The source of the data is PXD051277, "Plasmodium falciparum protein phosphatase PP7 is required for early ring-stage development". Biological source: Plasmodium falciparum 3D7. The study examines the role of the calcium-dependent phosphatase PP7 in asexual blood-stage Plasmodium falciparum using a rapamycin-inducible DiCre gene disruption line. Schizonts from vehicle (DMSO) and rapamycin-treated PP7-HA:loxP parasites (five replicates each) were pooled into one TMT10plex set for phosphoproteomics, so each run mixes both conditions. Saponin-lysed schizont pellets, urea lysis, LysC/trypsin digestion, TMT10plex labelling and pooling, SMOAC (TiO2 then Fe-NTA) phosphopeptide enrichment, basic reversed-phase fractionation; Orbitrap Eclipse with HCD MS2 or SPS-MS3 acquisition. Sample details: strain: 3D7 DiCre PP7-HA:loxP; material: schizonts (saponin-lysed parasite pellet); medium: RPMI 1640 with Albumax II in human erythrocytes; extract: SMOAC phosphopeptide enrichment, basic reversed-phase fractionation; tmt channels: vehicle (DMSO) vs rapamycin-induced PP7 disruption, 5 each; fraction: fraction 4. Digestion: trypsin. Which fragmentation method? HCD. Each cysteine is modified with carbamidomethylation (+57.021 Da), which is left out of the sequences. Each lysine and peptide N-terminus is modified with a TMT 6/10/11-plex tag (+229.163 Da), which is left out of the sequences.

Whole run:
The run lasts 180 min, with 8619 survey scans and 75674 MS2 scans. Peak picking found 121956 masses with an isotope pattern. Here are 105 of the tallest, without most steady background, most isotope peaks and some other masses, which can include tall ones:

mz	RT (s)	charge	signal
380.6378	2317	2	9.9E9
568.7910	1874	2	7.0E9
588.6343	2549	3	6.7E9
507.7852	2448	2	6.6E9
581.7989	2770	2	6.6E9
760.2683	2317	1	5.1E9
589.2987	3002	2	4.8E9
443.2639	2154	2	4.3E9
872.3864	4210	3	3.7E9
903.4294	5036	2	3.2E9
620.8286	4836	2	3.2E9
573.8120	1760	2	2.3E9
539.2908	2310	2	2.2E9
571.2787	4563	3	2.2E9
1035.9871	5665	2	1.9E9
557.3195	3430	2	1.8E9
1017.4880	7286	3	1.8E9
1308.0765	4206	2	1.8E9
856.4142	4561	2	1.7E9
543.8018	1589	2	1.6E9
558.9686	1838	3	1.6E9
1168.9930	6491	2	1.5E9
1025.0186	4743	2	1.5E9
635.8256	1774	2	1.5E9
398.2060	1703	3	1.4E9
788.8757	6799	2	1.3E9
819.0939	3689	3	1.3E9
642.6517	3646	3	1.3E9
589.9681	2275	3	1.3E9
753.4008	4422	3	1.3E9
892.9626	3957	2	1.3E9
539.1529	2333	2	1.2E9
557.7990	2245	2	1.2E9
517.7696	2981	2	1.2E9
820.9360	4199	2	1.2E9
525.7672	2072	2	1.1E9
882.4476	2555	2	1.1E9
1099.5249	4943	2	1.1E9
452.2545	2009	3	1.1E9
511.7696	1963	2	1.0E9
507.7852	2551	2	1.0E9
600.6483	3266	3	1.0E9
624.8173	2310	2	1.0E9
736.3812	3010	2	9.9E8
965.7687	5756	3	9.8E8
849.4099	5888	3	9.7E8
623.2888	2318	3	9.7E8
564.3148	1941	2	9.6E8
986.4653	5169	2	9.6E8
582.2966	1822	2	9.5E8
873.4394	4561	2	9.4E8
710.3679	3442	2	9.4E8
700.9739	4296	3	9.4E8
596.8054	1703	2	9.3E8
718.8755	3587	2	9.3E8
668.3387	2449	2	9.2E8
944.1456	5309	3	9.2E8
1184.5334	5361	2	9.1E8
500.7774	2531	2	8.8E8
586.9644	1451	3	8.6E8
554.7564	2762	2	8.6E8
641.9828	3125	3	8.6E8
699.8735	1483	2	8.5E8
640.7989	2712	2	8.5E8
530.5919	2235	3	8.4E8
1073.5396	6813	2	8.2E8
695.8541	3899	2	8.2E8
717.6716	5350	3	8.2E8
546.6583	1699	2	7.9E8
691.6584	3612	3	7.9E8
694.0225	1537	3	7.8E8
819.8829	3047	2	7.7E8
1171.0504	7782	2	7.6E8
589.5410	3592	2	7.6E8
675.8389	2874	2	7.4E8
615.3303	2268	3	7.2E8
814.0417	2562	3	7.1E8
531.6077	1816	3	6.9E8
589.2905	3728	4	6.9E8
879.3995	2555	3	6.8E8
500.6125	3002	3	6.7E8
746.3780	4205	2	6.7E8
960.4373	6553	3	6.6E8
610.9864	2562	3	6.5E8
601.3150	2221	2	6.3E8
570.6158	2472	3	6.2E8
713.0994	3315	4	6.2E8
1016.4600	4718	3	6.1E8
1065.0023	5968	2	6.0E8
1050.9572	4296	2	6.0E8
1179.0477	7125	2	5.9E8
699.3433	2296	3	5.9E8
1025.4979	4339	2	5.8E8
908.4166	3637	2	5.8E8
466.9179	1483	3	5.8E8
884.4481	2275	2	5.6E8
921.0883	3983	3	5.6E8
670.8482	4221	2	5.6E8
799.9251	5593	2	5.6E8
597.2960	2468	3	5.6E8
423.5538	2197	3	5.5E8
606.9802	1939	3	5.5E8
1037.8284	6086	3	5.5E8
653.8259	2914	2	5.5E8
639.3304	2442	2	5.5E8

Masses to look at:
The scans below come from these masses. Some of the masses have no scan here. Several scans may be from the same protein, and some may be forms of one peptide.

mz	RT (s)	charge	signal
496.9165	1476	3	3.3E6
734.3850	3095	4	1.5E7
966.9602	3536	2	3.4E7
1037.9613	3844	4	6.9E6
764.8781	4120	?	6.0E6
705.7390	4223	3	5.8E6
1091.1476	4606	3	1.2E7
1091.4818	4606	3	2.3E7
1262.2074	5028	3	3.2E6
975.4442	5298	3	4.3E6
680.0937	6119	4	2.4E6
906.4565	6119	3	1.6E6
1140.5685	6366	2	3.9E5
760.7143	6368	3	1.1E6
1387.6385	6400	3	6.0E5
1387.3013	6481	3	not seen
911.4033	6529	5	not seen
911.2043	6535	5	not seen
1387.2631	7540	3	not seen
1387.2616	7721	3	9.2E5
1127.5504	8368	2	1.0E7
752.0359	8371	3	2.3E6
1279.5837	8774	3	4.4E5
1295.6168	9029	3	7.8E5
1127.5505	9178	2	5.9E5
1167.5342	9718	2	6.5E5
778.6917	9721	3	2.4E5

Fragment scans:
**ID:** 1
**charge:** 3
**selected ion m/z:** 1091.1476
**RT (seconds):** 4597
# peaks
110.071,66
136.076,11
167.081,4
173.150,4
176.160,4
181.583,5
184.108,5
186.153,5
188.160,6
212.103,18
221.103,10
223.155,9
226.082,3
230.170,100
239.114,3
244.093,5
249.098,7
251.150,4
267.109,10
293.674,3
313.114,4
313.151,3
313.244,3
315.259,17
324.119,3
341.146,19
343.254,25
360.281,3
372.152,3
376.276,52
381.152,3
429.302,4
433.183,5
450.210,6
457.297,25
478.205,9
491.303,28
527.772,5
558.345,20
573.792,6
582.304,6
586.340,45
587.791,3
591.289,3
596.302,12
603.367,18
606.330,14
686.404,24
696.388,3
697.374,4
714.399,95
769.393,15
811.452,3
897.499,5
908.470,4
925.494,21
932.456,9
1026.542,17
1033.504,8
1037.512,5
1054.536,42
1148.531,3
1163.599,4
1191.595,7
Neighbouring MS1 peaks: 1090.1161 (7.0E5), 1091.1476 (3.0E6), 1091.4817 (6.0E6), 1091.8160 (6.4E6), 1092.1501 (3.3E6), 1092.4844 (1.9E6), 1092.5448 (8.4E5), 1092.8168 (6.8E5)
Rank 1: INEQPNEHIY[+79.9663]SNTCNDTYYDDK
Chance of being right: 0.60
Other possibilities: INEQPNEHIYS[+79.9663]NTCNDTYYDDK (prob. 0.20); INEQPNEHIYSNT[+79.9663]CNDTYYDDK (prob. 0.15)
Positional isomers that this scan does not fully resolve.
Source protein: Syntaxin-binding protein, putative (PF3D7_0613700, C6KSX9)
Interpreted peaks under the best match:
imm(H) 110.071
imm(Y) 136.076
internal-PN-28 184.108
internal-PN 212.103
internal-HI-28 223.155
internal-NE-18 226.082
cleaved tag 230.170
internal-EH-28 239.114
internal-NE 244.093
internal-EH-18 249.098
internal-HI 251.150
internal-EH 267.109
a1 315.259
internal-PNE 341.146
b1 343.254
internal-NEQ 372.152
y1 376.276
internal-NEH 381.152
a2 429.302
b2 457.297
internal-PNEH 478.205
y2 491.303
a3 558.345
b3 586.340
b8-17^2 587.791
internal-PNEHI 591.289
b8^2 596.302
y3 606.330
a4 686.404
b4-18 696.388
b4-17 697.374
b4 714.399
y4 769.393
b5 811.452
a6 897.499
b6-17 908.470
b6 925.494
y5 932.456
a7 1026.542
y6 1033.504
b7-17 1037.512
b7 1054.536
y7 1148.531
a8 1163.599
b8 1191.595

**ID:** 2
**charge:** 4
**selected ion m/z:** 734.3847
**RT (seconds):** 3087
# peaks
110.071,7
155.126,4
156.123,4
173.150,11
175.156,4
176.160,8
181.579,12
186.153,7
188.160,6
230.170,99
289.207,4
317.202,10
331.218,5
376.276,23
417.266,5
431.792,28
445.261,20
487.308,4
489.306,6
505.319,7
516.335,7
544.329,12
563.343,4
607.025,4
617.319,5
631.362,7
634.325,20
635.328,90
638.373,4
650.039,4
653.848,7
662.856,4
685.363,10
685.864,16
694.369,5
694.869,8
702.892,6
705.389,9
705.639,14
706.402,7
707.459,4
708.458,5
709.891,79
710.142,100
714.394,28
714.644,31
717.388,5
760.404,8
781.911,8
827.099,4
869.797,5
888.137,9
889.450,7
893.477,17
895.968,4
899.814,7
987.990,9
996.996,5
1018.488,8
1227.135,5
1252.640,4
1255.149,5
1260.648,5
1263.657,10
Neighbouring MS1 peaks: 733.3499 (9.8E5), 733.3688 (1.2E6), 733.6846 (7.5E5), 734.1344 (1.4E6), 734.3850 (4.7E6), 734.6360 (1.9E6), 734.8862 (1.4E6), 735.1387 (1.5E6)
Rank 1: no peptide assigned

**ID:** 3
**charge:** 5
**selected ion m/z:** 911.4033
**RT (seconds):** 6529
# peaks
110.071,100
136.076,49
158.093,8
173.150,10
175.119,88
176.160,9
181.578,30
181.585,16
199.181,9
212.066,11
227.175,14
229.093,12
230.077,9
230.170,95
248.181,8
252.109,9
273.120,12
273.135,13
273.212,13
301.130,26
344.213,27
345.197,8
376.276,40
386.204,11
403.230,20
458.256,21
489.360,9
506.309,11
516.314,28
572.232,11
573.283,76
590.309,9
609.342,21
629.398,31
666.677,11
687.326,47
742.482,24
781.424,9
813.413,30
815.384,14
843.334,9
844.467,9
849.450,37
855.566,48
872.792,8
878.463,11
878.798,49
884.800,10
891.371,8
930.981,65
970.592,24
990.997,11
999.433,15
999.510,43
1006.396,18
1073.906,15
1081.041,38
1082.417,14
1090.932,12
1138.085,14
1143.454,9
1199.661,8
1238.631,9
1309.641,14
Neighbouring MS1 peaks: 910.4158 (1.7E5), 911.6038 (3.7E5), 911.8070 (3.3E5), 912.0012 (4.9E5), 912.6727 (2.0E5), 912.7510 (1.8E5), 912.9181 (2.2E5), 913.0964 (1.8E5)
Rank 1: NNDNQS[+79.9663]DNNNNNHMNNDIYHYNNNRNDDILLILDR with an M+1 precursor
Chance of being right: 0.65
Other possibilities: NNDNQS[+79.9663]DNNNNNHMN[+0.9840]NDIYHYNNNRNDDILLILDR (prob. 0.10); NNDNQS[+79.9663]DNNNNNHMNN[+0.9840]DIYHYNNNRNDDILLILDR (prob. 0.05)
Deamidation and a 13C precursor both add about 1 Da.
Source protein: Syntaxin-binding protein, putative (PF3D7_0613700, C6KSX9), if the peptide is right
Interpreted peaks under the best match:
imm(H) 110.071
imm(Y) 136.076
y1-17 158.093
y1 175.119
internal-IL-28 199.181
internal-IL 227.175
internal-NN 229.093
internal-ND 230.077
cleaved tag 230.170
internal-NH 252.109
y2-17 273.120
internal-YH-28 273.135
internal-YH 301.130
b1 344.213
y3-17 386.204
y3 403.230
b2 458.256
y4 516.314
b3 573.283
y5 629.398
y16^3 666.677
b4 687.326
y6 742.482
b5 815.384
y14^2 849.450
y7 855.566
y15^2 930.981
y8 970.592
y16-17^2 990.997
b7-98 999.433
y16^2 999.510
y17^2 1081.041
b16^2 1082.417
b17-98^2 1090.932
y10 1199.661

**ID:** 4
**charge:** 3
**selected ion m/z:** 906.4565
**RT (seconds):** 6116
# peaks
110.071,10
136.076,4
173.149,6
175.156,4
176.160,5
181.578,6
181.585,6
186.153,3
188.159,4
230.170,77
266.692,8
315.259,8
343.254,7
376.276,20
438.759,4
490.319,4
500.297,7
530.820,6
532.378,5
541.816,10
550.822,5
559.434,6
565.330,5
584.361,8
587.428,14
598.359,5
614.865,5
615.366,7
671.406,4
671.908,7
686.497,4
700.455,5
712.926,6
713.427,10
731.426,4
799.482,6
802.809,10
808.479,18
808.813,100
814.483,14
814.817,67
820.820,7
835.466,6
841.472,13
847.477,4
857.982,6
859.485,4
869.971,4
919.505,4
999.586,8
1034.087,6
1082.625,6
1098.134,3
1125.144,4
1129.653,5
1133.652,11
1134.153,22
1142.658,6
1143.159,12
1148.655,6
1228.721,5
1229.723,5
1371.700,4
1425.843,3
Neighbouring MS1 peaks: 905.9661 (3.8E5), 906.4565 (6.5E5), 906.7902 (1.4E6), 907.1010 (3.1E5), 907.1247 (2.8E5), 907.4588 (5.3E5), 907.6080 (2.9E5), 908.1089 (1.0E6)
Rank 1: KVS[+79.9663]EDT[+79.9663]IVS[+79.9663]AIQSERK
Chance of being right: 0.95
Source protein: AP2 domain transcription factor AP2-O, putative (PF3D7_1143100, Q8IHT5)
Interpreted peaks:
cleaved tag 230.170
y2^2 266.692
y1 376.276
y5^2 438.759
b5-98^2 500.297
y7^2 530.820
y2 532.378
a1 559.434
y8-98^2 565.330
b1 587.428
y9-98^2 614.865
y9-98^2 13C 615.366
y10-98^2 671.406
b2 686.497
y4-17 731.426
y5-17 859.485
b5-98 999.586
y8-98 1129.653
y9-98 1228.721
y9-98 13C 1229.723

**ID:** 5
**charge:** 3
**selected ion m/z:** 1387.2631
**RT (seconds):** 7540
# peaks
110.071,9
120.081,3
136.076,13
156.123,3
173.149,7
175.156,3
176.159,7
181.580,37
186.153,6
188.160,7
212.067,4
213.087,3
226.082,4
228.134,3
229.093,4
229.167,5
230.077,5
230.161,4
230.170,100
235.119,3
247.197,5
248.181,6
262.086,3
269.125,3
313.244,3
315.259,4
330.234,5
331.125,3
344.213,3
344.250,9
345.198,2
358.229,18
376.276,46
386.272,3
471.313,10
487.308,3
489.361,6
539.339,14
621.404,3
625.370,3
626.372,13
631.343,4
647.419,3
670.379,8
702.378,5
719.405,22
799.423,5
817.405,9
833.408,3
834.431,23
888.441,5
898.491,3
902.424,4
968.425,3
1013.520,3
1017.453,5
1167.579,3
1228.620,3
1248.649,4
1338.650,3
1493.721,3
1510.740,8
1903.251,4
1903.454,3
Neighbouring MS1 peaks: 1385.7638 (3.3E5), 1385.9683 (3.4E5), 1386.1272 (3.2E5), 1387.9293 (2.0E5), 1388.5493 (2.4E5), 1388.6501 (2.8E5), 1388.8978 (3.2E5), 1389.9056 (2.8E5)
Rank 1: QICSDS[+79.9663]DTYTYNNM[+15.9949]NNNDVENITNDVEMYK with an M+1 precursor
Chance of being right: 0.40
Other possibilities: QICSDSDTY[+79.9663]TYNNM[+15.9949]NNNDVENITNDVEMYK with an M+1 precursor (prob. 0.20); QICSDSDT[+79.9663]YTYNNM[+15.9949]NNNDVENITNDVEMYK with an M+1 precursor (prob. 0.10); QICSDSDTYTY[+79.9663]NNM[+15.9949]NNNDVENITNDVEMYK with an M+1 precursor (prob. 0.05)
Positional isomers that this scan does not fully resolve.
Source protein: AP2 domain transcription factor AP2-O, putative (PF3D7_1143100, Q8IHT5), if the peptide is right
Interpreted peaks under the best match:
imm(Y) 136.076
cleaved tag 230.170
a1 330.234
internal-TND 331.125
b1 358.229
y1 376.276
b2 471.313
y2 539.339
b3 631.343
y3 670.379
y4 799.423
b5 833.408
y5 898.491
b6-98 902.424
y6 1013.520
b7-98 1017.453

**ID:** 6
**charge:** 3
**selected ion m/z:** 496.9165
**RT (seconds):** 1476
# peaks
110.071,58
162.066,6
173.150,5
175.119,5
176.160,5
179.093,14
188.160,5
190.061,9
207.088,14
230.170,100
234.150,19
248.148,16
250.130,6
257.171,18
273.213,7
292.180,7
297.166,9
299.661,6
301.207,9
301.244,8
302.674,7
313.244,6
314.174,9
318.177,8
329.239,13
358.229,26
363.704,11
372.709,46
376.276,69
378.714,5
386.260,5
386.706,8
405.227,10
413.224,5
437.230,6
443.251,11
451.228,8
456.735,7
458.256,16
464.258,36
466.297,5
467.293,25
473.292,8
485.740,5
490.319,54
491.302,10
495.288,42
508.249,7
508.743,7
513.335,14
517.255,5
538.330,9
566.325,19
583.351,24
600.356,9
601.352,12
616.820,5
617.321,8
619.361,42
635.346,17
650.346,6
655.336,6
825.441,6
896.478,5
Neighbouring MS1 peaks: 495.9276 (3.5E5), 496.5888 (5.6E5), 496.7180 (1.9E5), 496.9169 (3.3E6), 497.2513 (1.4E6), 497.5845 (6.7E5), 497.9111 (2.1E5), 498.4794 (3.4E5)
Rank 1: AGHAS[+79.9663]HENK
Chance of being right: 0.99
Source protein: Syntaxin-binding protein, putative (PF3D7_0613700, C6KSX9)
Interpreted peaks:
imm(H) 110.071
cleaved tag 230.170
b3^2 248.148
a1 273.213
b1 301.207
b5-98^2 318.177
b2 358.229
y1 376.276
y4^2 378.714
b6-98^2 386.706
y5-98^2 413.224
b7-98^2 451.228
p-98^3 464.258
a3 467.293
y2-17 473.292
y2 490.319
b3 495.288
b8-98^2 508.249
a4 538.330
b4 566.325
y3-18 601.352
y3 619.361
b5-98 635.346
y5-98 825.441
y6-98 896.478

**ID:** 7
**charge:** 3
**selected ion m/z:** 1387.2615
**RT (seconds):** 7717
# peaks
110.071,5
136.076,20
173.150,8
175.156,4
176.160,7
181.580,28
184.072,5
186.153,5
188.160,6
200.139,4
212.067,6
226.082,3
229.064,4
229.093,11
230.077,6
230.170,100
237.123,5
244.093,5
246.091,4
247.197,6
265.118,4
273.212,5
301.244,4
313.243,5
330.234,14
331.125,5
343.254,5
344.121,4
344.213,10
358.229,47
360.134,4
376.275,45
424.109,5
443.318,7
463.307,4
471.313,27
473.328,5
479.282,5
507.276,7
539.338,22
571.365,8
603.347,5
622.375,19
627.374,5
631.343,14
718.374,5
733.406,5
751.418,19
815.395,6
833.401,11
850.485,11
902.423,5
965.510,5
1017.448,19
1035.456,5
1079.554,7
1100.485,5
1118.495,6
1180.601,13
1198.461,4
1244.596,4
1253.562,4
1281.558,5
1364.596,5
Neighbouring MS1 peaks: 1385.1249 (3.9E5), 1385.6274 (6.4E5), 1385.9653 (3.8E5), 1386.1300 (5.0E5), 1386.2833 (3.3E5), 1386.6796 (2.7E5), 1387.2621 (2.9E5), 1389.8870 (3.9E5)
Rank 1: QICSDS[+79.9663]DTYTYNNMNNNDVENITNDVEM[+15.9949]YK with an M+1 precursor
Chance of being right: 0.50
Other possibilities: QICSDSDT[+79.9663]YTYNNMNNNDVENITNDVEM[+15.9949]YK with an M+1 precursor (prob. 0.20); QICSDSDTYTY[+79.9663]NNMNNNDVENITNDVEM[+15.9949]YK with an M+1 precursor (prob. 0.10)
Positional isomers that this scan does not fully resolve.
Source protein: AP2 domain transcription factor AP2-O, putative (PF3D7_1143100, Q8IHT5), if the peptide is right
Interpreted peaks under the best match:
imm(Y) 136.076
cleaved tag 230.170
a1 330.234
internal-TND 331.125
internal-NND 344.121
b1 358.229
internal-NNM 360.134
y1 376.275
a2 443.318
b2 471.313
y2 539.338
a3 603.347
y3-64 622.375
b3 631.343
b4 718.374
y4-64 751.418
b5-18 815.395
b5 833.401
y5-64 850.485
b6-98 902.423
y6-64 965.510
b7-98 1017.448
y7-64 1079.554
b8-98 1118.495
y8-64 1180.601
b8-18 1198.461
y8 1244.596
b9-98 1281.558

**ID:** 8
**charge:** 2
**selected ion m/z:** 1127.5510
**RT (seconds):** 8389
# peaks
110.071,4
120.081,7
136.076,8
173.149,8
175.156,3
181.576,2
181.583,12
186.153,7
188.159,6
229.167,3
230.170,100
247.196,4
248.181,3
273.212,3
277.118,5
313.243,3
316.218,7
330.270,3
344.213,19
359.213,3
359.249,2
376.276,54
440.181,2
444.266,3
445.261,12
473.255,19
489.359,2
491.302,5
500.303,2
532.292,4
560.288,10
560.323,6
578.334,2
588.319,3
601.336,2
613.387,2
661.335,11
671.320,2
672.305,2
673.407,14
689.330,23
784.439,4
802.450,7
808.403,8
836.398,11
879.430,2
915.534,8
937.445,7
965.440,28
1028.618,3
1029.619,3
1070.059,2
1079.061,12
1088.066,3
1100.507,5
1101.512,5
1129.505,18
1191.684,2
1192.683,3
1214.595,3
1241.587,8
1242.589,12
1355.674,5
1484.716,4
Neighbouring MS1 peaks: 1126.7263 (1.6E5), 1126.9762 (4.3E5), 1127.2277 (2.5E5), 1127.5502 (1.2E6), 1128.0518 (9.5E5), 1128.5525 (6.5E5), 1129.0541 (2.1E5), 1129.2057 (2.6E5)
Rank 1: NESEFEYLLELS[+79.9663]DK
Chance of being right: 0.99
Source protein: AP2 domain transcription factor AP2-O, putative (PF3D7_1143100, Q8IHT5)
Interpreted peaks:
imm(F) 120.081
imm(Y) 136.076
cleaved tag 230.170
internal-EF 277.118
a1 316.218
b1 344.213
y1-17 359.249
y1 376.276
internal-FEY 440.181
a2 445.261
b2 473.255
y2 491.302
a3 532.292
b3 560.288
y3-98 560.323
a4 661.335
b4-18 671.320
b4-17 672.305
y4-98 673.407
b4 689.330
y5-98 802.450
a5 808.403
b5 836.398
y6-98 915.534
a6 937.445
b6 965.440
y7-98 1028.618
y7-98 13C 1029.619
y8-98 1191.684
y8-98 13C 1192.683
b8 1241.587
b8 13C 1242.589

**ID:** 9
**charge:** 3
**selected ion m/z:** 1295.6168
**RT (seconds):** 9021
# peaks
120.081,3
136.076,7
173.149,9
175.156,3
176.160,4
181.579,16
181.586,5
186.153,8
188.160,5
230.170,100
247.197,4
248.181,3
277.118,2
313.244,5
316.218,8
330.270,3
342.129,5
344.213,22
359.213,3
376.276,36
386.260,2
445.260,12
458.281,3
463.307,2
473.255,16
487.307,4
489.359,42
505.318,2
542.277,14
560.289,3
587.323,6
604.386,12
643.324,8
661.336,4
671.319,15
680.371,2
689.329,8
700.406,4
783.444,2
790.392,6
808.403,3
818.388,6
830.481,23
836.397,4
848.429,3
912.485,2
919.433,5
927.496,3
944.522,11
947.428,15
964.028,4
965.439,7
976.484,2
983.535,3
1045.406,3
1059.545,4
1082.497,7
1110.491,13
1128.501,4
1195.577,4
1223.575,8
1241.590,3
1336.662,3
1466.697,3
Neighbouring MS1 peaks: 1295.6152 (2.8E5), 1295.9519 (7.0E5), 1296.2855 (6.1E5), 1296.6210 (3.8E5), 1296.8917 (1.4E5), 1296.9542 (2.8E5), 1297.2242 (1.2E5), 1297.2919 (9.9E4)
Relative to scan 8, the neutral mass is about 1630.74 Da heavier. Recurring here: scan 8's b1, b2 and y1.
Rank 1: NES[+79.9663]EFEYLLELS[+79.9663]DKEGPNLDNPEDLK
Chance of being right: 0.99
Source protein: AP2 domain transcription factor AP2-O, putative (PF3D7_1143100, Q8IHT5)
Interpreted peaks:
imm(F) 120.081
imm(Y) 136.076
cleaved tag 230.170
internal-EF 277.118
a1 316.218
internal-PED 342.129
b1 344.213
y1 376.276
a2 445.260
b2 473.255
internal-KE 487.307
y2 489.359
b3-98 542.277
y3 604.386
b4-98 671.319
b5-98 818.388
y5 830.481
y6-17 927.496
y6 944.522
b6-98 947.428
y13^2 964.028
b6 1045.406
y7 1059.545
b7-98 1110.491
b8-98 1223.575
b9-98 1336.662

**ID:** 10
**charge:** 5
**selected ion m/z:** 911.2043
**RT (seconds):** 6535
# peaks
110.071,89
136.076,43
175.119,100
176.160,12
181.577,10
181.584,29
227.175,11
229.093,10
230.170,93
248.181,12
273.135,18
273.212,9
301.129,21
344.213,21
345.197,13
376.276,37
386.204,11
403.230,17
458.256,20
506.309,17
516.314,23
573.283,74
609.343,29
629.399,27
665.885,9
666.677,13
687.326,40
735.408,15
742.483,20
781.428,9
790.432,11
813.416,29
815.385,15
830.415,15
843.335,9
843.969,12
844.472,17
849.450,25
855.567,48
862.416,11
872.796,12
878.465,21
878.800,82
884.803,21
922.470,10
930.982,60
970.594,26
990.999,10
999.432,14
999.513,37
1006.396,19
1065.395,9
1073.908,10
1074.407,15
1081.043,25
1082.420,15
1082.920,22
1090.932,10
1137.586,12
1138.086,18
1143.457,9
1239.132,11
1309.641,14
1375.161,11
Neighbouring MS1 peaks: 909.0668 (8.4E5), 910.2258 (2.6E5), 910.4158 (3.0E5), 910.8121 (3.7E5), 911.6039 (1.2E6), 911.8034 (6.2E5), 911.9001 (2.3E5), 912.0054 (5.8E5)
Rank 1: NNDNQS[+79.9663]DNNNNNHMNNDIYHYNNNRNDDILLILDR
Chance of being right: 0.99
Source protein: Syntaxin-binding protein, putative (PF3D7_0613700, C6KSX9)
Interpreted peaks:
imm(H) 110.071
imm(Y) 136.076
y1 175.119
internal-IL 227.175
internal-NN 229.093
cleaved tag 230.170
internal-YH-28 273.135
internal-YH 301.129
b1 344.213
y3-17 386.204
y3 403.230
b2 458.256
y4 516.314
b3 573.283
y5 629.399
y16^3 666.677
b4 687.326
y12^2 735.408
y6 742.483
b5 815.385
y14^2 849.450
y7 855.567
y15-17^2 922.470
y15^2 930.982
y8 970.594
y16-17^2 990.999
b7-98 999.432
y16^2 999.513
y17^2 1081.043
b17-98^2 1090.932
y18^2 1137.586
y18^2 13C 1138.086

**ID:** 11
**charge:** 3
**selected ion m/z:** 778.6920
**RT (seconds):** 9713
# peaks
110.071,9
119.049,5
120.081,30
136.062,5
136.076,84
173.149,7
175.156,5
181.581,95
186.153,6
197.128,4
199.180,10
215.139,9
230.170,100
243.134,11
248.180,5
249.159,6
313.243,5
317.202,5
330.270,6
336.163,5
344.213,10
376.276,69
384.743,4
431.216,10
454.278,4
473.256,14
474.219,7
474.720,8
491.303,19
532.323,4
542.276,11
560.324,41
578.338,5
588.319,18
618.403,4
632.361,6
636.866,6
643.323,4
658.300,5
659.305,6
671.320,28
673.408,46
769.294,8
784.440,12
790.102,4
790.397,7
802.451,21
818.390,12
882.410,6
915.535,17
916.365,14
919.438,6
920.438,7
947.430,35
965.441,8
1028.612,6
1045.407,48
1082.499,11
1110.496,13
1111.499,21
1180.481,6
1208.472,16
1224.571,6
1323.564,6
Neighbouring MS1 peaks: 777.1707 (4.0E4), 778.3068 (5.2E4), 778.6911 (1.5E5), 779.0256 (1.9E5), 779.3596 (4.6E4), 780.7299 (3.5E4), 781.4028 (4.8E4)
Against scan 8, this peptide measures about 79.97 Da heavier. Shared peaks include that scan's b1, b2, y1 and y2. Moved by the same mass: scan 8's b4 to 769.294, b5 to 916.365, b6 to 1045.407.
Rank 1: NES[+79.9663]EFEYLLELS[+79.9663]DK
Chance of being right: 0.99
Source protein: AP2 domain transcription factor AP2-O, putative (PF3D7_1143100, Q8IHT5)
Interpreted peaks:
imm(F) 120.081
imm(Y) 136.076
internal-LE-28 215.139
cleaved tag 230.170
internal-LE 243.134
b1 344.213
y1 376.276
b2 473.256
y2 491.303
b3-98 542.276
y3-98 560.324
y3 658.300
b4-98 671.320
y4-98 673.408
b4 769.294
y5-98 802.451
b5-98 818.390
y5-18 882.410
y6-98 915.535
b5 916.365
b6-98 947.430
y7-98 1028.612
b6 1045.407
b7-98 1110.496
a7 1180.481
b7 1208.472

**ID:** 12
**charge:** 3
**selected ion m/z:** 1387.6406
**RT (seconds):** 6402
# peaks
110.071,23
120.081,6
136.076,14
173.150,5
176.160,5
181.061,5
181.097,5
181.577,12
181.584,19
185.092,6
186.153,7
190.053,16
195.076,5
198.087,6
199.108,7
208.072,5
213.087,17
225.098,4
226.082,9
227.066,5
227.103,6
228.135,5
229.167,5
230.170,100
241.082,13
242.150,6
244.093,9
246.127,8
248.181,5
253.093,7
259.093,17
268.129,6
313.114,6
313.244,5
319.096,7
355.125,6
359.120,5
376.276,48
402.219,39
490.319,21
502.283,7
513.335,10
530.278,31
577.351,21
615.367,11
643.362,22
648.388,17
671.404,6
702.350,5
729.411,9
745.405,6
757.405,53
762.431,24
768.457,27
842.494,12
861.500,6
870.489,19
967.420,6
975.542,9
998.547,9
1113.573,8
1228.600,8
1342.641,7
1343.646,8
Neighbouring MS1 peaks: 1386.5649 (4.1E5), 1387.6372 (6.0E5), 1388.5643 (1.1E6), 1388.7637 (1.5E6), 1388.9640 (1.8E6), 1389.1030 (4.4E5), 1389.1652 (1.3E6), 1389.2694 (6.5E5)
Rank 1: GDQLNIQDDNLCIQNEPTSFS[+79.9663]QDNENVNASNK with an M+1 precursor
Chance of being right: 0.40
Other possibilities: GDQLNIQDDNLCIQNEPTS[+79.9663]FSQDNENVNASNK with an M+1 precursor (prob. 0.35); GDQLNIQDDNLCIQNEPT[+79.9663]SFSQDNENVNASNK with an M+1 precursor (prob. 0.20)
Positional isomers that this scan does not fully resolve.
Source protein: AP2 domain transcription factor AP2-O, putative (PF3D7_1143100, Q8IHT5)
Interpreted peaks under the best match:
imm(F) 120.081
internal-PT-18 181.097
internal-PT 199.108
internal-EP 227.103
internal-LN 228.135
cleaved tag 230.170
internal-QL 242.150
internal-DQ 244.093
internal-QDD 359.120
y1 376.276
b2 402.219
y2 490.319
a3 502.283
b3 530.278
y3 577.351
a4 615.367
b4 643.362
y4 648.388
a5 729.411
y5-17 745.405
b5 757.405
y5 762.431
a6 842.494
y6 861.500
b6 870.489
y7 975.542
b7 998.547
b8 1113.573
b9 1228.600
b10 1342.641
b10 13C 1343.646

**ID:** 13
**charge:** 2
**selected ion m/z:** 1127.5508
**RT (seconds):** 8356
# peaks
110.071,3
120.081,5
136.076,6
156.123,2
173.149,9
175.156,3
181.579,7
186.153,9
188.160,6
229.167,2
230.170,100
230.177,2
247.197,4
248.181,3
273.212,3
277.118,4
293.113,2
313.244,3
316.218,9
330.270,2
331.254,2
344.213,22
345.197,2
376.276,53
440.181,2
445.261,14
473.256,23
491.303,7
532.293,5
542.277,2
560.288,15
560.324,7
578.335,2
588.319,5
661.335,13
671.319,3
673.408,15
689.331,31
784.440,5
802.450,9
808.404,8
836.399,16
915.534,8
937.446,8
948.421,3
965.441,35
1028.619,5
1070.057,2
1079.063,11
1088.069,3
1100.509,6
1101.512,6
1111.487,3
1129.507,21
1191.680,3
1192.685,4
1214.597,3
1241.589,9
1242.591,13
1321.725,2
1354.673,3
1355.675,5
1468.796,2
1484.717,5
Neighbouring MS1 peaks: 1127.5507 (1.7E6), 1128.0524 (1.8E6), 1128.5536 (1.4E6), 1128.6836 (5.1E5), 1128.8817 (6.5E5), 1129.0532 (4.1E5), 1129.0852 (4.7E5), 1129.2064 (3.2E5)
The same precursor as scan 8. The peaks in common include that scan's b2, b3, b4, b5, b6, b8, y1 and y2.
Rank 1: NESEFEYLLELS[+79.9663]DK
Chance of being right: 0.99
Source protein: AP2 domain transcription factor AP2-O, putative (PF3D7_1143100, Q8IHT5)
Interpreted peaks:
imm(F) 120.081
imm(Y) 136.076
cleaved tag 230.170
internal-EF 277.118
internal-EY 293.113
a1 316.218
b1 344.213
y1 376.276
internal-FEY 440.181
a2 445.261
b2 473.256
y2 491.303
a3 532.293
b3-18 542.277
b3 560.288
y3-98 560.324
a4 661.335
b4-18 671.319
y4-98 673.408
b4 689.331
y5-98 802.450
a5 808.404
b5 836.399
y6-98 915.534
a6 937.446
b6-17 948.421
b6 965.441
y7-98 1028.619
b7-17 1111.487
y8-98 1191.680
y8-98 13C 1192.685
b8 1241.589
b8 13C 1242.591
b9 1354.673

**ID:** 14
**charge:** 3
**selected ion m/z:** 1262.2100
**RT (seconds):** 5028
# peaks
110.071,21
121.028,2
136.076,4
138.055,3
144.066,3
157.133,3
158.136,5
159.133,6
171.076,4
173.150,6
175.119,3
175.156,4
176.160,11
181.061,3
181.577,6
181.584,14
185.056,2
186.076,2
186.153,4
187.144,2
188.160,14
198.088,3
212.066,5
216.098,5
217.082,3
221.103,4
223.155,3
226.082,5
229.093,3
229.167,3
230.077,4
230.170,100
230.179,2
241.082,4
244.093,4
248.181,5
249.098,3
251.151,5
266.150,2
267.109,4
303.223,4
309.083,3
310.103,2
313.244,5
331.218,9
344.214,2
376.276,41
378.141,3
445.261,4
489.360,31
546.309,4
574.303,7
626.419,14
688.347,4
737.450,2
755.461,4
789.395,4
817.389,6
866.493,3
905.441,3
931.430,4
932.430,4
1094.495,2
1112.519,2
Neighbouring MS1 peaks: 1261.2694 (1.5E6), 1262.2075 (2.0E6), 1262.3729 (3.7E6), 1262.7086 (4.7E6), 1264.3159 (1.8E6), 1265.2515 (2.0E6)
Rank 1: no confident match

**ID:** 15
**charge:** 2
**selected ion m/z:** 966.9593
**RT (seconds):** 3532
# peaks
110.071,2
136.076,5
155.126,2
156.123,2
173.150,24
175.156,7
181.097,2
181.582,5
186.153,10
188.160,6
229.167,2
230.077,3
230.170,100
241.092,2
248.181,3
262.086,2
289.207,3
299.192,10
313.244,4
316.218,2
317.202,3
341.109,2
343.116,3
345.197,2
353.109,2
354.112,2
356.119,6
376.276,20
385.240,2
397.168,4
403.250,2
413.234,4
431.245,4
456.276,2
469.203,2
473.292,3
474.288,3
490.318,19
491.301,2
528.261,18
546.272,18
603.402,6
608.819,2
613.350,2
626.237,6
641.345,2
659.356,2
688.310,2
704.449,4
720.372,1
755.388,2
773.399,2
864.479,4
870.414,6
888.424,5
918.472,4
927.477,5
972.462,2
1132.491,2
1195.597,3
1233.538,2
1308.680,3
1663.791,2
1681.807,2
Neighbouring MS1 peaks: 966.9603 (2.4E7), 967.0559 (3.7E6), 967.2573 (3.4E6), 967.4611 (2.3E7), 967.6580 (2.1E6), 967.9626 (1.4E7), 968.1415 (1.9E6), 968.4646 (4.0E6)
Rank 1: SNDINDT[+79.9663]CTINK
Chance of being right: 0.90
Other possibilities: S[+79.9663]NDINDTCTINK (prob. 0.05)
Positional isomers that this scan does not fully resolve.
Source protein: AP2 domain transcription factor AP2-O, putative (PF3D7_1143100, Q8IHT5)
Interpreted peaks under the best match:
cleaved tag 230.170
a1 289.207
b1 317.202
y1 376.276
a2 403.250
b2-18 413.234
b2 431.245
y2-17 473.292
y2 490.318
b3-18 528.261
b3 546.272
y3 603.402
b4-18 641.345
b4 659.356
y4 704.449
b5-18 755.388
b5 773.399
y5 864.479
b6-18 870.414
b6 888.424

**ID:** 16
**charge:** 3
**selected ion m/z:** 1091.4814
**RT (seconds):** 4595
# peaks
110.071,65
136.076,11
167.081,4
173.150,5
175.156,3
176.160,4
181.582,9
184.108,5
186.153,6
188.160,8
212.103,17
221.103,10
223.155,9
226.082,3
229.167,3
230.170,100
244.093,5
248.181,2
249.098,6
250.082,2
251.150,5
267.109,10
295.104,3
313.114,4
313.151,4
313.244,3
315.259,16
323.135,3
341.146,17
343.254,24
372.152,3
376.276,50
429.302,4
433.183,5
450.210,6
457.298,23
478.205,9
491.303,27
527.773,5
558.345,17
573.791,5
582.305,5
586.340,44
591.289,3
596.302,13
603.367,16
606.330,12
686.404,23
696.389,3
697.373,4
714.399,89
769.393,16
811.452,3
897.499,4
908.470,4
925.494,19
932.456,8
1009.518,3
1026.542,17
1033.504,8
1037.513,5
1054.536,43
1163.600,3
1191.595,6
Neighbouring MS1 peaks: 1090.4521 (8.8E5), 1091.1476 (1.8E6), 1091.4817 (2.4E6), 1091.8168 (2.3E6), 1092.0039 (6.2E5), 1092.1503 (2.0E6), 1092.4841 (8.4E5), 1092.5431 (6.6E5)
Rank 1: INEQPNEHIY[+79.9663]SNTCNDTYYDDK with an M+1 precursor
Chance of being right: 0.55
Other possibilities: INEQPNEHIYS[+79.9663]NTCNDTYYDDK with an M+1 precursor (prob. 0.25); INEQPNEHIYSNT[+79.9663]CNDTYYDDK with an M+1 precursor (prob. 0.20)
Positional isomers that this scan does not fully resolve.
Source protein: Syntaxin-binding protein, putative (PF3D7_0613700, C6KSX9)
Interpreted peaks under the best match:
imm(H) 110.071
imm(Y) 136.076
internal-PN-28 184.108
internal-PN 212.103
internal-HI-28 223.155
internal-NE-18 226.082
cleaved tag 230.170
internal-NE 244.093
internal-EH-18 249.098
internal-HI 251.150
internal-EH 267.109
a1 315.259
internal-PNE-18 323.135
internal-PNE 341.146
b1 343.254
internal-NEQ 372.152
y1 376.276
a2 429.302
b2 457.298
internal-PNEH 478.205
y2 491.303
a3 558.345
b3 586.340
internal-PNEHI 591.289
b8^2 596.302
y3 606.330
a4 686.404
b4-18 696.389
b4-17 697.373
b4 714.399
y4 769.393
b5 811.452
a6 897.499
b6-17 908.470
b6 925.494
y5 932.456
a7 1026.542
y6 1033.504
b7-17 1037.513
b7 1054.536
a8 1163.600
b8 1191.595

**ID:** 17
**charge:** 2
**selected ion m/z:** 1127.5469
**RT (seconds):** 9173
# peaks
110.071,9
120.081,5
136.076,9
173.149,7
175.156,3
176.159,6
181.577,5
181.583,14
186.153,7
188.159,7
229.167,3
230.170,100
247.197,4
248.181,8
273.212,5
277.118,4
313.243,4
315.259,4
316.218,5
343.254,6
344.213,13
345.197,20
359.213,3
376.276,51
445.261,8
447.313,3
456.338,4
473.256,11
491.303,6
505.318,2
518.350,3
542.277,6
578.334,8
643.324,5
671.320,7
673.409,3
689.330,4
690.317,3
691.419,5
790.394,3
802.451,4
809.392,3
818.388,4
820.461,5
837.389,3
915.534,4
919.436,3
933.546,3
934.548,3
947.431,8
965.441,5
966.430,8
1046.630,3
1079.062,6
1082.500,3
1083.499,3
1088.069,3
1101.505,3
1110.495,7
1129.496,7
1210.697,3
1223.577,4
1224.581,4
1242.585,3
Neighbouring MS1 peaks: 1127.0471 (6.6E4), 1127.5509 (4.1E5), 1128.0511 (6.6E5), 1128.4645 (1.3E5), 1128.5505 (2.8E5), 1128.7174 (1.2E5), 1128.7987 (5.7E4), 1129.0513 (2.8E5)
Same precursor as scan 13, but 14 min later. A modification may sit on another residue here, which would move the fragments between the two sites. Recurring here: scan 13's b1, b2, y1 and y2.
Rank 1: NES[+79.9663]EFEYLLELSDK
Chance of being right: 0.99
Source protein: AP2 domain transcription factor AP2-O, putative (PF3D7_1143100, Q8IHT5)
Interpreted peaks:
imm(F) 120.081
imm(Y) 136.076
cleaved tag 230.170
a1 316.218
b1 344.213
y1 376.276
a2 445.261
b2 473.256
y2 491.303
b3-98 542.277
y3 578.334
b4-98 671.320
y4-18 673.409
y4 691.419
y5-18 802.451
b5-98 818.388
y5 820.461
y6-18 915.534
y6 933.546
y6 13C 934.548
b6-98 947.431
y7 1046.630
b7-98 1110.495
b8-98 1223.577
b8-98 13C 1224.581

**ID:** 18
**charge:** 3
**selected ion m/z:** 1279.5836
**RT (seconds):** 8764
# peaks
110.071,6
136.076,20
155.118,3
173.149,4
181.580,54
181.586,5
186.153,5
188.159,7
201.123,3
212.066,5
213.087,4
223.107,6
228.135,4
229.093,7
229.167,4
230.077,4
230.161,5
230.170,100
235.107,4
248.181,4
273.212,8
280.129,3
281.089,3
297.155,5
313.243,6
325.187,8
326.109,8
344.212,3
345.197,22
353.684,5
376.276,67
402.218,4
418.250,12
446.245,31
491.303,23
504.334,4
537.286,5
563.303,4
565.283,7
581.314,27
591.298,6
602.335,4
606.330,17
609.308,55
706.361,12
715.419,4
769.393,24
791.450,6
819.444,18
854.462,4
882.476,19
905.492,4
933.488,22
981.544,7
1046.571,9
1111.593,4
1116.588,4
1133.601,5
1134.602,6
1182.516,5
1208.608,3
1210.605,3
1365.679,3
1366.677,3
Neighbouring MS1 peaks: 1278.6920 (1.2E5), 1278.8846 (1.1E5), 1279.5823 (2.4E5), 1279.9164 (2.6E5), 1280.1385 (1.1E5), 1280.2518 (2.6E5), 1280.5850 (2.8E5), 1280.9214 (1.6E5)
Rank 1: DTYPINLSYNNNINNNS[+79.9663]IS[+79.9663]GEEVLYDDK
Chance of being right: 0.50
Other possibilities: DTYPINLSY[+79.9663]NNNINNNSIS[+79.9663]GEEVLYDDK (prob. 0.30); DTYPINLSY[+79.9663]NNNINNNS[+79.9663]ISGEEVLYDDK (prob. 0.10)
Positional isomers that this scan does not fully resolve.
Source protein: Uncharacterized protein (PF3D7_0524100, Q8I3M4)
Interpreted peaks under the best match:
imm(Y) 136.076
internal-LS 201.123
internal-IN 228.135
internal-NN 229.093
cleaved tag 230.170
internal-S[+79.9663]I 281.089
internal-PIN 325.187
b1 345.197
y1 376.276
a2 418.250
b2 446.245
y2 491.303
a3 581.314
b3-18 591.298
y3 606.330
b3 609.308
b4 706.361
y4 769.393
a5 791.450
b5 819.444
y5 882.476
a6 905.492
b6 933.488
y6 981.544
b7 1046.571
b8 1133.601
b8 13C 1134.602
y10-98 1365.679
y10-98 13C 1366.677

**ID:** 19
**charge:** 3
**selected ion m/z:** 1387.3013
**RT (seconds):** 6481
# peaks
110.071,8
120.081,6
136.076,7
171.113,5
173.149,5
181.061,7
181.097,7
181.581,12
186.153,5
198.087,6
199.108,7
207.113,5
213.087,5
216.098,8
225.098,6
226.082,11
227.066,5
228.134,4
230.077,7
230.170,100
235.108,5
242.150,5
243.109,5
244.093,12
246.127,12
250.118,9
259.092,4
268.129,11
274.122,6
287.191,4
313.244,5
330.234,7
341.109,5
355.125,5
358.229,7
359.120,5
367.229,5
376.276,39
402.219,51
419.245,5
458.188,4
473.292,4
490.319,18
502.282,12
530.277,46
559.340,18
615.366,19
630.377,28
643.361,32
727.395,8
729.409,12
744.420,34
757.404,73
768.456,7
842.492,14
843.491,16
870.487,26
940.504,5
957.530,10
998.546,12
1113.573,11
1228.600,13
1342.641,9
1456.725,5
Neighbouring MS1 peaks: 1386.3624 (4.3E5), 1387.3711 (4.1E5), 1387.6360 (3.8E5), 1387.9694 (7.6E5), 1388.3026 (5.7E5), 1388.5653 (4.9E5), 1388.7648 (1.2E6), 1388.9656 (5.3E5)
Rank 1: GDQLNIQDDNLCIQNEPTSFSQDNENVNAS[+79.9663]NK
Chance of being right: 0.99
Source protein: AP2 domain transcription factor AP2-O, putative (PF3D7_1143100, Q8IHT5)
Interpreted peaks:
imm(F) 120.081
internal-PT-28 171.113
internal-PT-18 181.097
internal-SQ-18 198.087
internal-PT 199.108
internal-SF-28 207.113
internal-SQ 216.098
internal-LN 228.134
internal-DN 230.077
cleaved tag 230.170
internal-SF 235.108
internal-QL 242.150
internal-QN 243.109
internal-DQ 244.093
internal-LC-28 246.127
internal-LC 274.122
b1 287.191
internal-QDD 359.120
y1 376.276
b2 402.219
internal-DDNL 458.188
y2-17 473.292
y2 490.319
a3 502.282
b3 530.277
y3-98 559.340
a4 615.366
y4-98 630.377
b4 643.361
a5 729.409
y5-98 744.420
b5 757.404
a6 842.492
y6-98 843.491
b6 870.487
y7-98 957.530
b7 998.546
b8 1113.573
b9 1228.600
b10 1342.641

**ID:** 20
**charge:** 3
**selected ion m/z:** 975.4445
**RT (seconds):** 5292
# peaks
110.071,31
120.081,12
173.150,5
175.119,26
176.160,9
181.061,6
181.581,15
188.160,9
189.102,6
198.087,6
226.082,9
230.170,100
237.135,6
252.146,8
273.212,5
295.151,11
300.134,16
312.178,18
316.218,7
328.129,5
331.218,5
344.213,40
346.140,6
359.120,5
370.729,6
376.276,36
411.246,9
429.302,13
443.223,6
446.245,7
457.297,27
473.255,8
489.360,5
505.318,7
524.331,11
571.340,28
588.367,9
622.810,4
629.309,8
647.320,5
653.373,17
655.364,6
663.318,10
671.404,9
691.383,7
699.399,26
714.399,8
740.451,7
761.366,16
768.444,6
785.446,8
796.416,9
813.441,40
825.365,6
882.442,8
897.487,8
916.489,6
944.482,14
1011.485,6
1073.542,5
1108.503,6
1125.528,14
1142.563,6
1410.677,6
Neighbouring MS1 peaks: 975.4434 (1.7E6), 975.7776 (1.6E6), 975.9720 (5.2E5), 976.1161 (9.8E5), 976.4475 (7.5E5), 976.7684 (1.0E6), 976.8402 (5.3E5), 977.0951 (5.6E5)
Rank 1: NINQNMQS[+79.9663]FEGNINENDELVHR
Chance of being right: 0.99
Source protein: Uncharacterized protein (PF3D7_0524100, Q8I3M4)
Interpreted peaks:
imm(H) 110.071
imm(F) 120.081
y1 175.119
cleaved tag 230.170
internal-VH 237.135
y2-17 295.151
y2 312.178
a1 316.218
b1 344.213
internal-END 359.120
y3 411.246
a2 429.302
b2 457.297
y4 524.331
b3 571.340
y5 653.373
a4 671.404
b4 699.399
a5 785.446
b5-17 796.416
b5 813.441
y7 882.442
a6 916.489
b6 944.482
y8 1011.485
y9-17 1108.503
y9 1125.528

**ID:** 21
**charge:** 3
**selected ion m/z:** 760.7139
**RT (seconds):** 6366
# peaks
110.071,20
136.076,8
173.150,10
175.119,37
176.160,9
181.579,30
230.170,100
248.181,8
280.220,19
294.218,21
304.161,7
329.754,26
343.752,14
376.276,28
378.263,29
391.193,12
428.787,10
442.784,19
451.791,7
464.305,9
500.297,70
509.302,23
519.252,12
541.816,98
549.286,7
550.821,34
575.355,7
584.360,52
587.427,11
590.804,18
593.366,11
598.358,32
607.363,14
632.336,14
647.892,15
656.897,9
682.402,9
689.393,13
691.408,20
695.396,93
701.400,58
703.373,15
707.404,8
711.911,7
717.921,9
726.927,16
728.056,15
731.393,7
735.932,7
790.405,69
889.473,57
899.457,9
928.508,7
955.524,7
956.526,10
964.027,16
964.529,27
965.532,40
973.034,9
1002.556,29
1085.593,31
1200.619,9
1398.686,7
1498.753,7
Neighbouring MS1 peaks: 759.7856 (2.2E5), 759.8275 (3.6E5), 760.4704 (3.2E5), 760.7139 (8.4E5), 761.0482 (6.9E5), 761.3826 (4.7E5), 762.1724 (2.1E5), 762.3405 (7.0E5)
Rank 1: KVS[+79.9663]EDT[+79.9663]IVSAIQSER
Chance of being right: 0.99
Source protein: AP2 domain transcription factor AP2-O, putative (PF3D7_1143100, Q8IHT5)
Interpreted peaks:
y1 175.119
cleaved tag 230.170
b1^2 294.218
y2 304.161
b2^2 343.752
b3-98^2 378.263
y3 391.193
b4-98^2 442.784
b5-98^2 500.297
y4 519.252
b5^2 549.286
b1 587.427
b6-98^2 590.804
y5 632.336
y6 703.373
p-98^3 728.056
y7 790.405
y8 889.473
b4-18 964.529
y9 1002.556
y10-98 1085.593
y11-98 1200.619

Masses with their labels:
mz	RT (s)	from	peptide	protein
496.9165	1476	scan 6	AGHAS[+79.9663]HENK	Syntaxin-binding protein, putative (C6KSX9)
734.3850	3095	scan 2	no label	-
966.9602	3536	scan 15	SNDINDT[+79.9663]CTINK (site uncertain)	AP2 domain transcription factor AP2-O, putative (Q8IHT5)
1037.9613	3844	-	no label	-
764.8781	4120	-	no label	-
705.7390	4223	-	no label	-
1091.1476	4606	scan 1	INEQPNEHIY[+79.9663]SNTCNDTYYDDK (site uncertain)	Syntaxin-binding protein, putative (C6KSX9)
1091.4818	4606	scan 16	INEQPNEHIY[+79.9663]SNTCNDTYYDDK with an M+1 precursor (site uncertain)	Syntaxin-binding protein, putative (C6KSX9)
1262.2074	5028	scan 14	no label	-
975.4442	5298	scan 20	NINQNMQS[+79.9663]FEGNINENDELVHR	Uncharacterized protein (Q8I3M4)
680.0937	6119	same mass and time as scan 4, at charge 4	KVS[+79.9663]EDT[+79.9663]IVS[+79.9663]AIQSERK	AP2 domain transcription factor AP2-O, putative (Q8IHT5)
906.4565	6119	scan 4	KVS[+79.9663]EDT[+79.9663]IVS[+79.9663]AIQSERK	AP2 domain transcription factor AP2-O, putative (Q8IHT5)
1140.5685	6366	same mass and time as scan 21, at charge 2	KVS[+79.9663]EDT[+79.9663]IVSAIQSER	AP2 domain transcription factor AP2-O, putative (Q8IHT5)
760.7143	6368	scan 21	KVS[+79.9663]EDT[+79.9663]IVSAIQSER	AP2 domain transcription factor AP2-O, putative (Q8IHT5)
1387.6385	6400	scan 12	GDQLNIQDDNLCIQNEPTSFS[+79.9663]QDNENVNASNK with an M+1 precursor (site uncertain)	AP2 domain transcription factor AP2-O, putative (Q8IHT5)
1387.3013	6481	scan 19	GDQLNIQDDNLCIQNEPTSFSQDNENVNAS[+79.9663]NK	AP2 domain transcription factor AP2-O, putative (Q8IHT5)
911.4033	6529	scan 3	NNDNQS[+79.9663]DNNNNNHMNNDIYHYNNNRNDDILLILDR with an M+1 precursor (uncertain)	Syntaxin-binding protein, putative (C6KSX9), if the peptide is right
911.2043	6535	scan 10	NNDNQS[+79.9663]DNNNNNHMNNDIYHYNNNRNDDILLILDR	Syntaxin-binding protein, putative (C6KSX9)
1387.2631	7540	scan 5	QICSDS[+79.9663]DTYTYNNM[+15.9949]NNNDVENITNDVEMYK with an M+1 precursor (only a guess)	AP2 domain transcription factor AP2-O, putative (Q8IHT5), if the peptide is right
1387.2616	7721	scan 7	QICSDS[+79.9663]DTYTYNNMNNNDVENITNDVEM[+15.9949]YK with an M+1 precursor (only a guess)	AP2 domain transcription factor AP2-O, putative (Q8IHT5), if the peptide is right
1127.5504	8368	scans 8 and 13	NESEFEYLLELS[+79.9663]DK	AP2 domain transcription factor AP2-O, putative (Q8IHT5)
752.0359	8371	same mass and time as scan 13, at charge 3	NESEFEYLLELS[+79.9663]DK	AP2 domain transcription factor AP2-O, putative (Q8IHT5)
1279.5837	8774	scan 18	DTYPINLSYNNNINNNS[+79.9663]IS[+79.9663]GEEVLYDDK (site uncertain)	Uncharacterized protein (Q8I3M4)
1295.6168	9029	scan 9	NES[+79.9663]EFEYLLELS[+79.9663]DKEGPNLDNPEDLK	AP2 domain transcription factor AP2-O, putative (Q8IHT5)
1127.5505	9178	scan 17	NES[+79.9663]EFEYLLELSDK	AP2 domain transcription factor AP2-O, putative (Q8IHT5)
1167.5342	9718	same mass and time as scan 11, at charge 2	NES[+79.9663]EFEYLLELS[+79.9663]DK	AP2 domain transcription factor AP2-O, putative (Q8IHT5)
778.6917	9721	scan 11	NES[+79.9663]EFEYLLELS[+79.9663]DK	AP2 domain transcription factor AP2-O, putative (Q8IHT5)

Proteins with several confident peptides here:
- Scans 1, 6, 10 and 16: 3 peptides of Syntaxin-binding protein, putative (PF3D7_0613700, C6KSX9). These scans cover residues 228-262, 299-320 and 618-626 of its 703 residues. Scan 3 may belong here too.
- Scans 4, 8, 9, 11, 12, 13, 15, 17, 19 and 21: 6 peptides of AP2 domain transcription factor AP2-O, putative (PF3D7_1143100, Q8IHT5). These scans cover residues 455-486, 579-590, 702-717 and 1339-1364 of its 1604 residues. Scans 5 and 7 may belong here too.
- Scans 18 and 20: 2 peptides of Uncharacterized protein (PF3D7_0524100, Q8I3M4). These scans cover residues 549-576 and 889-910 of its 1243 residues.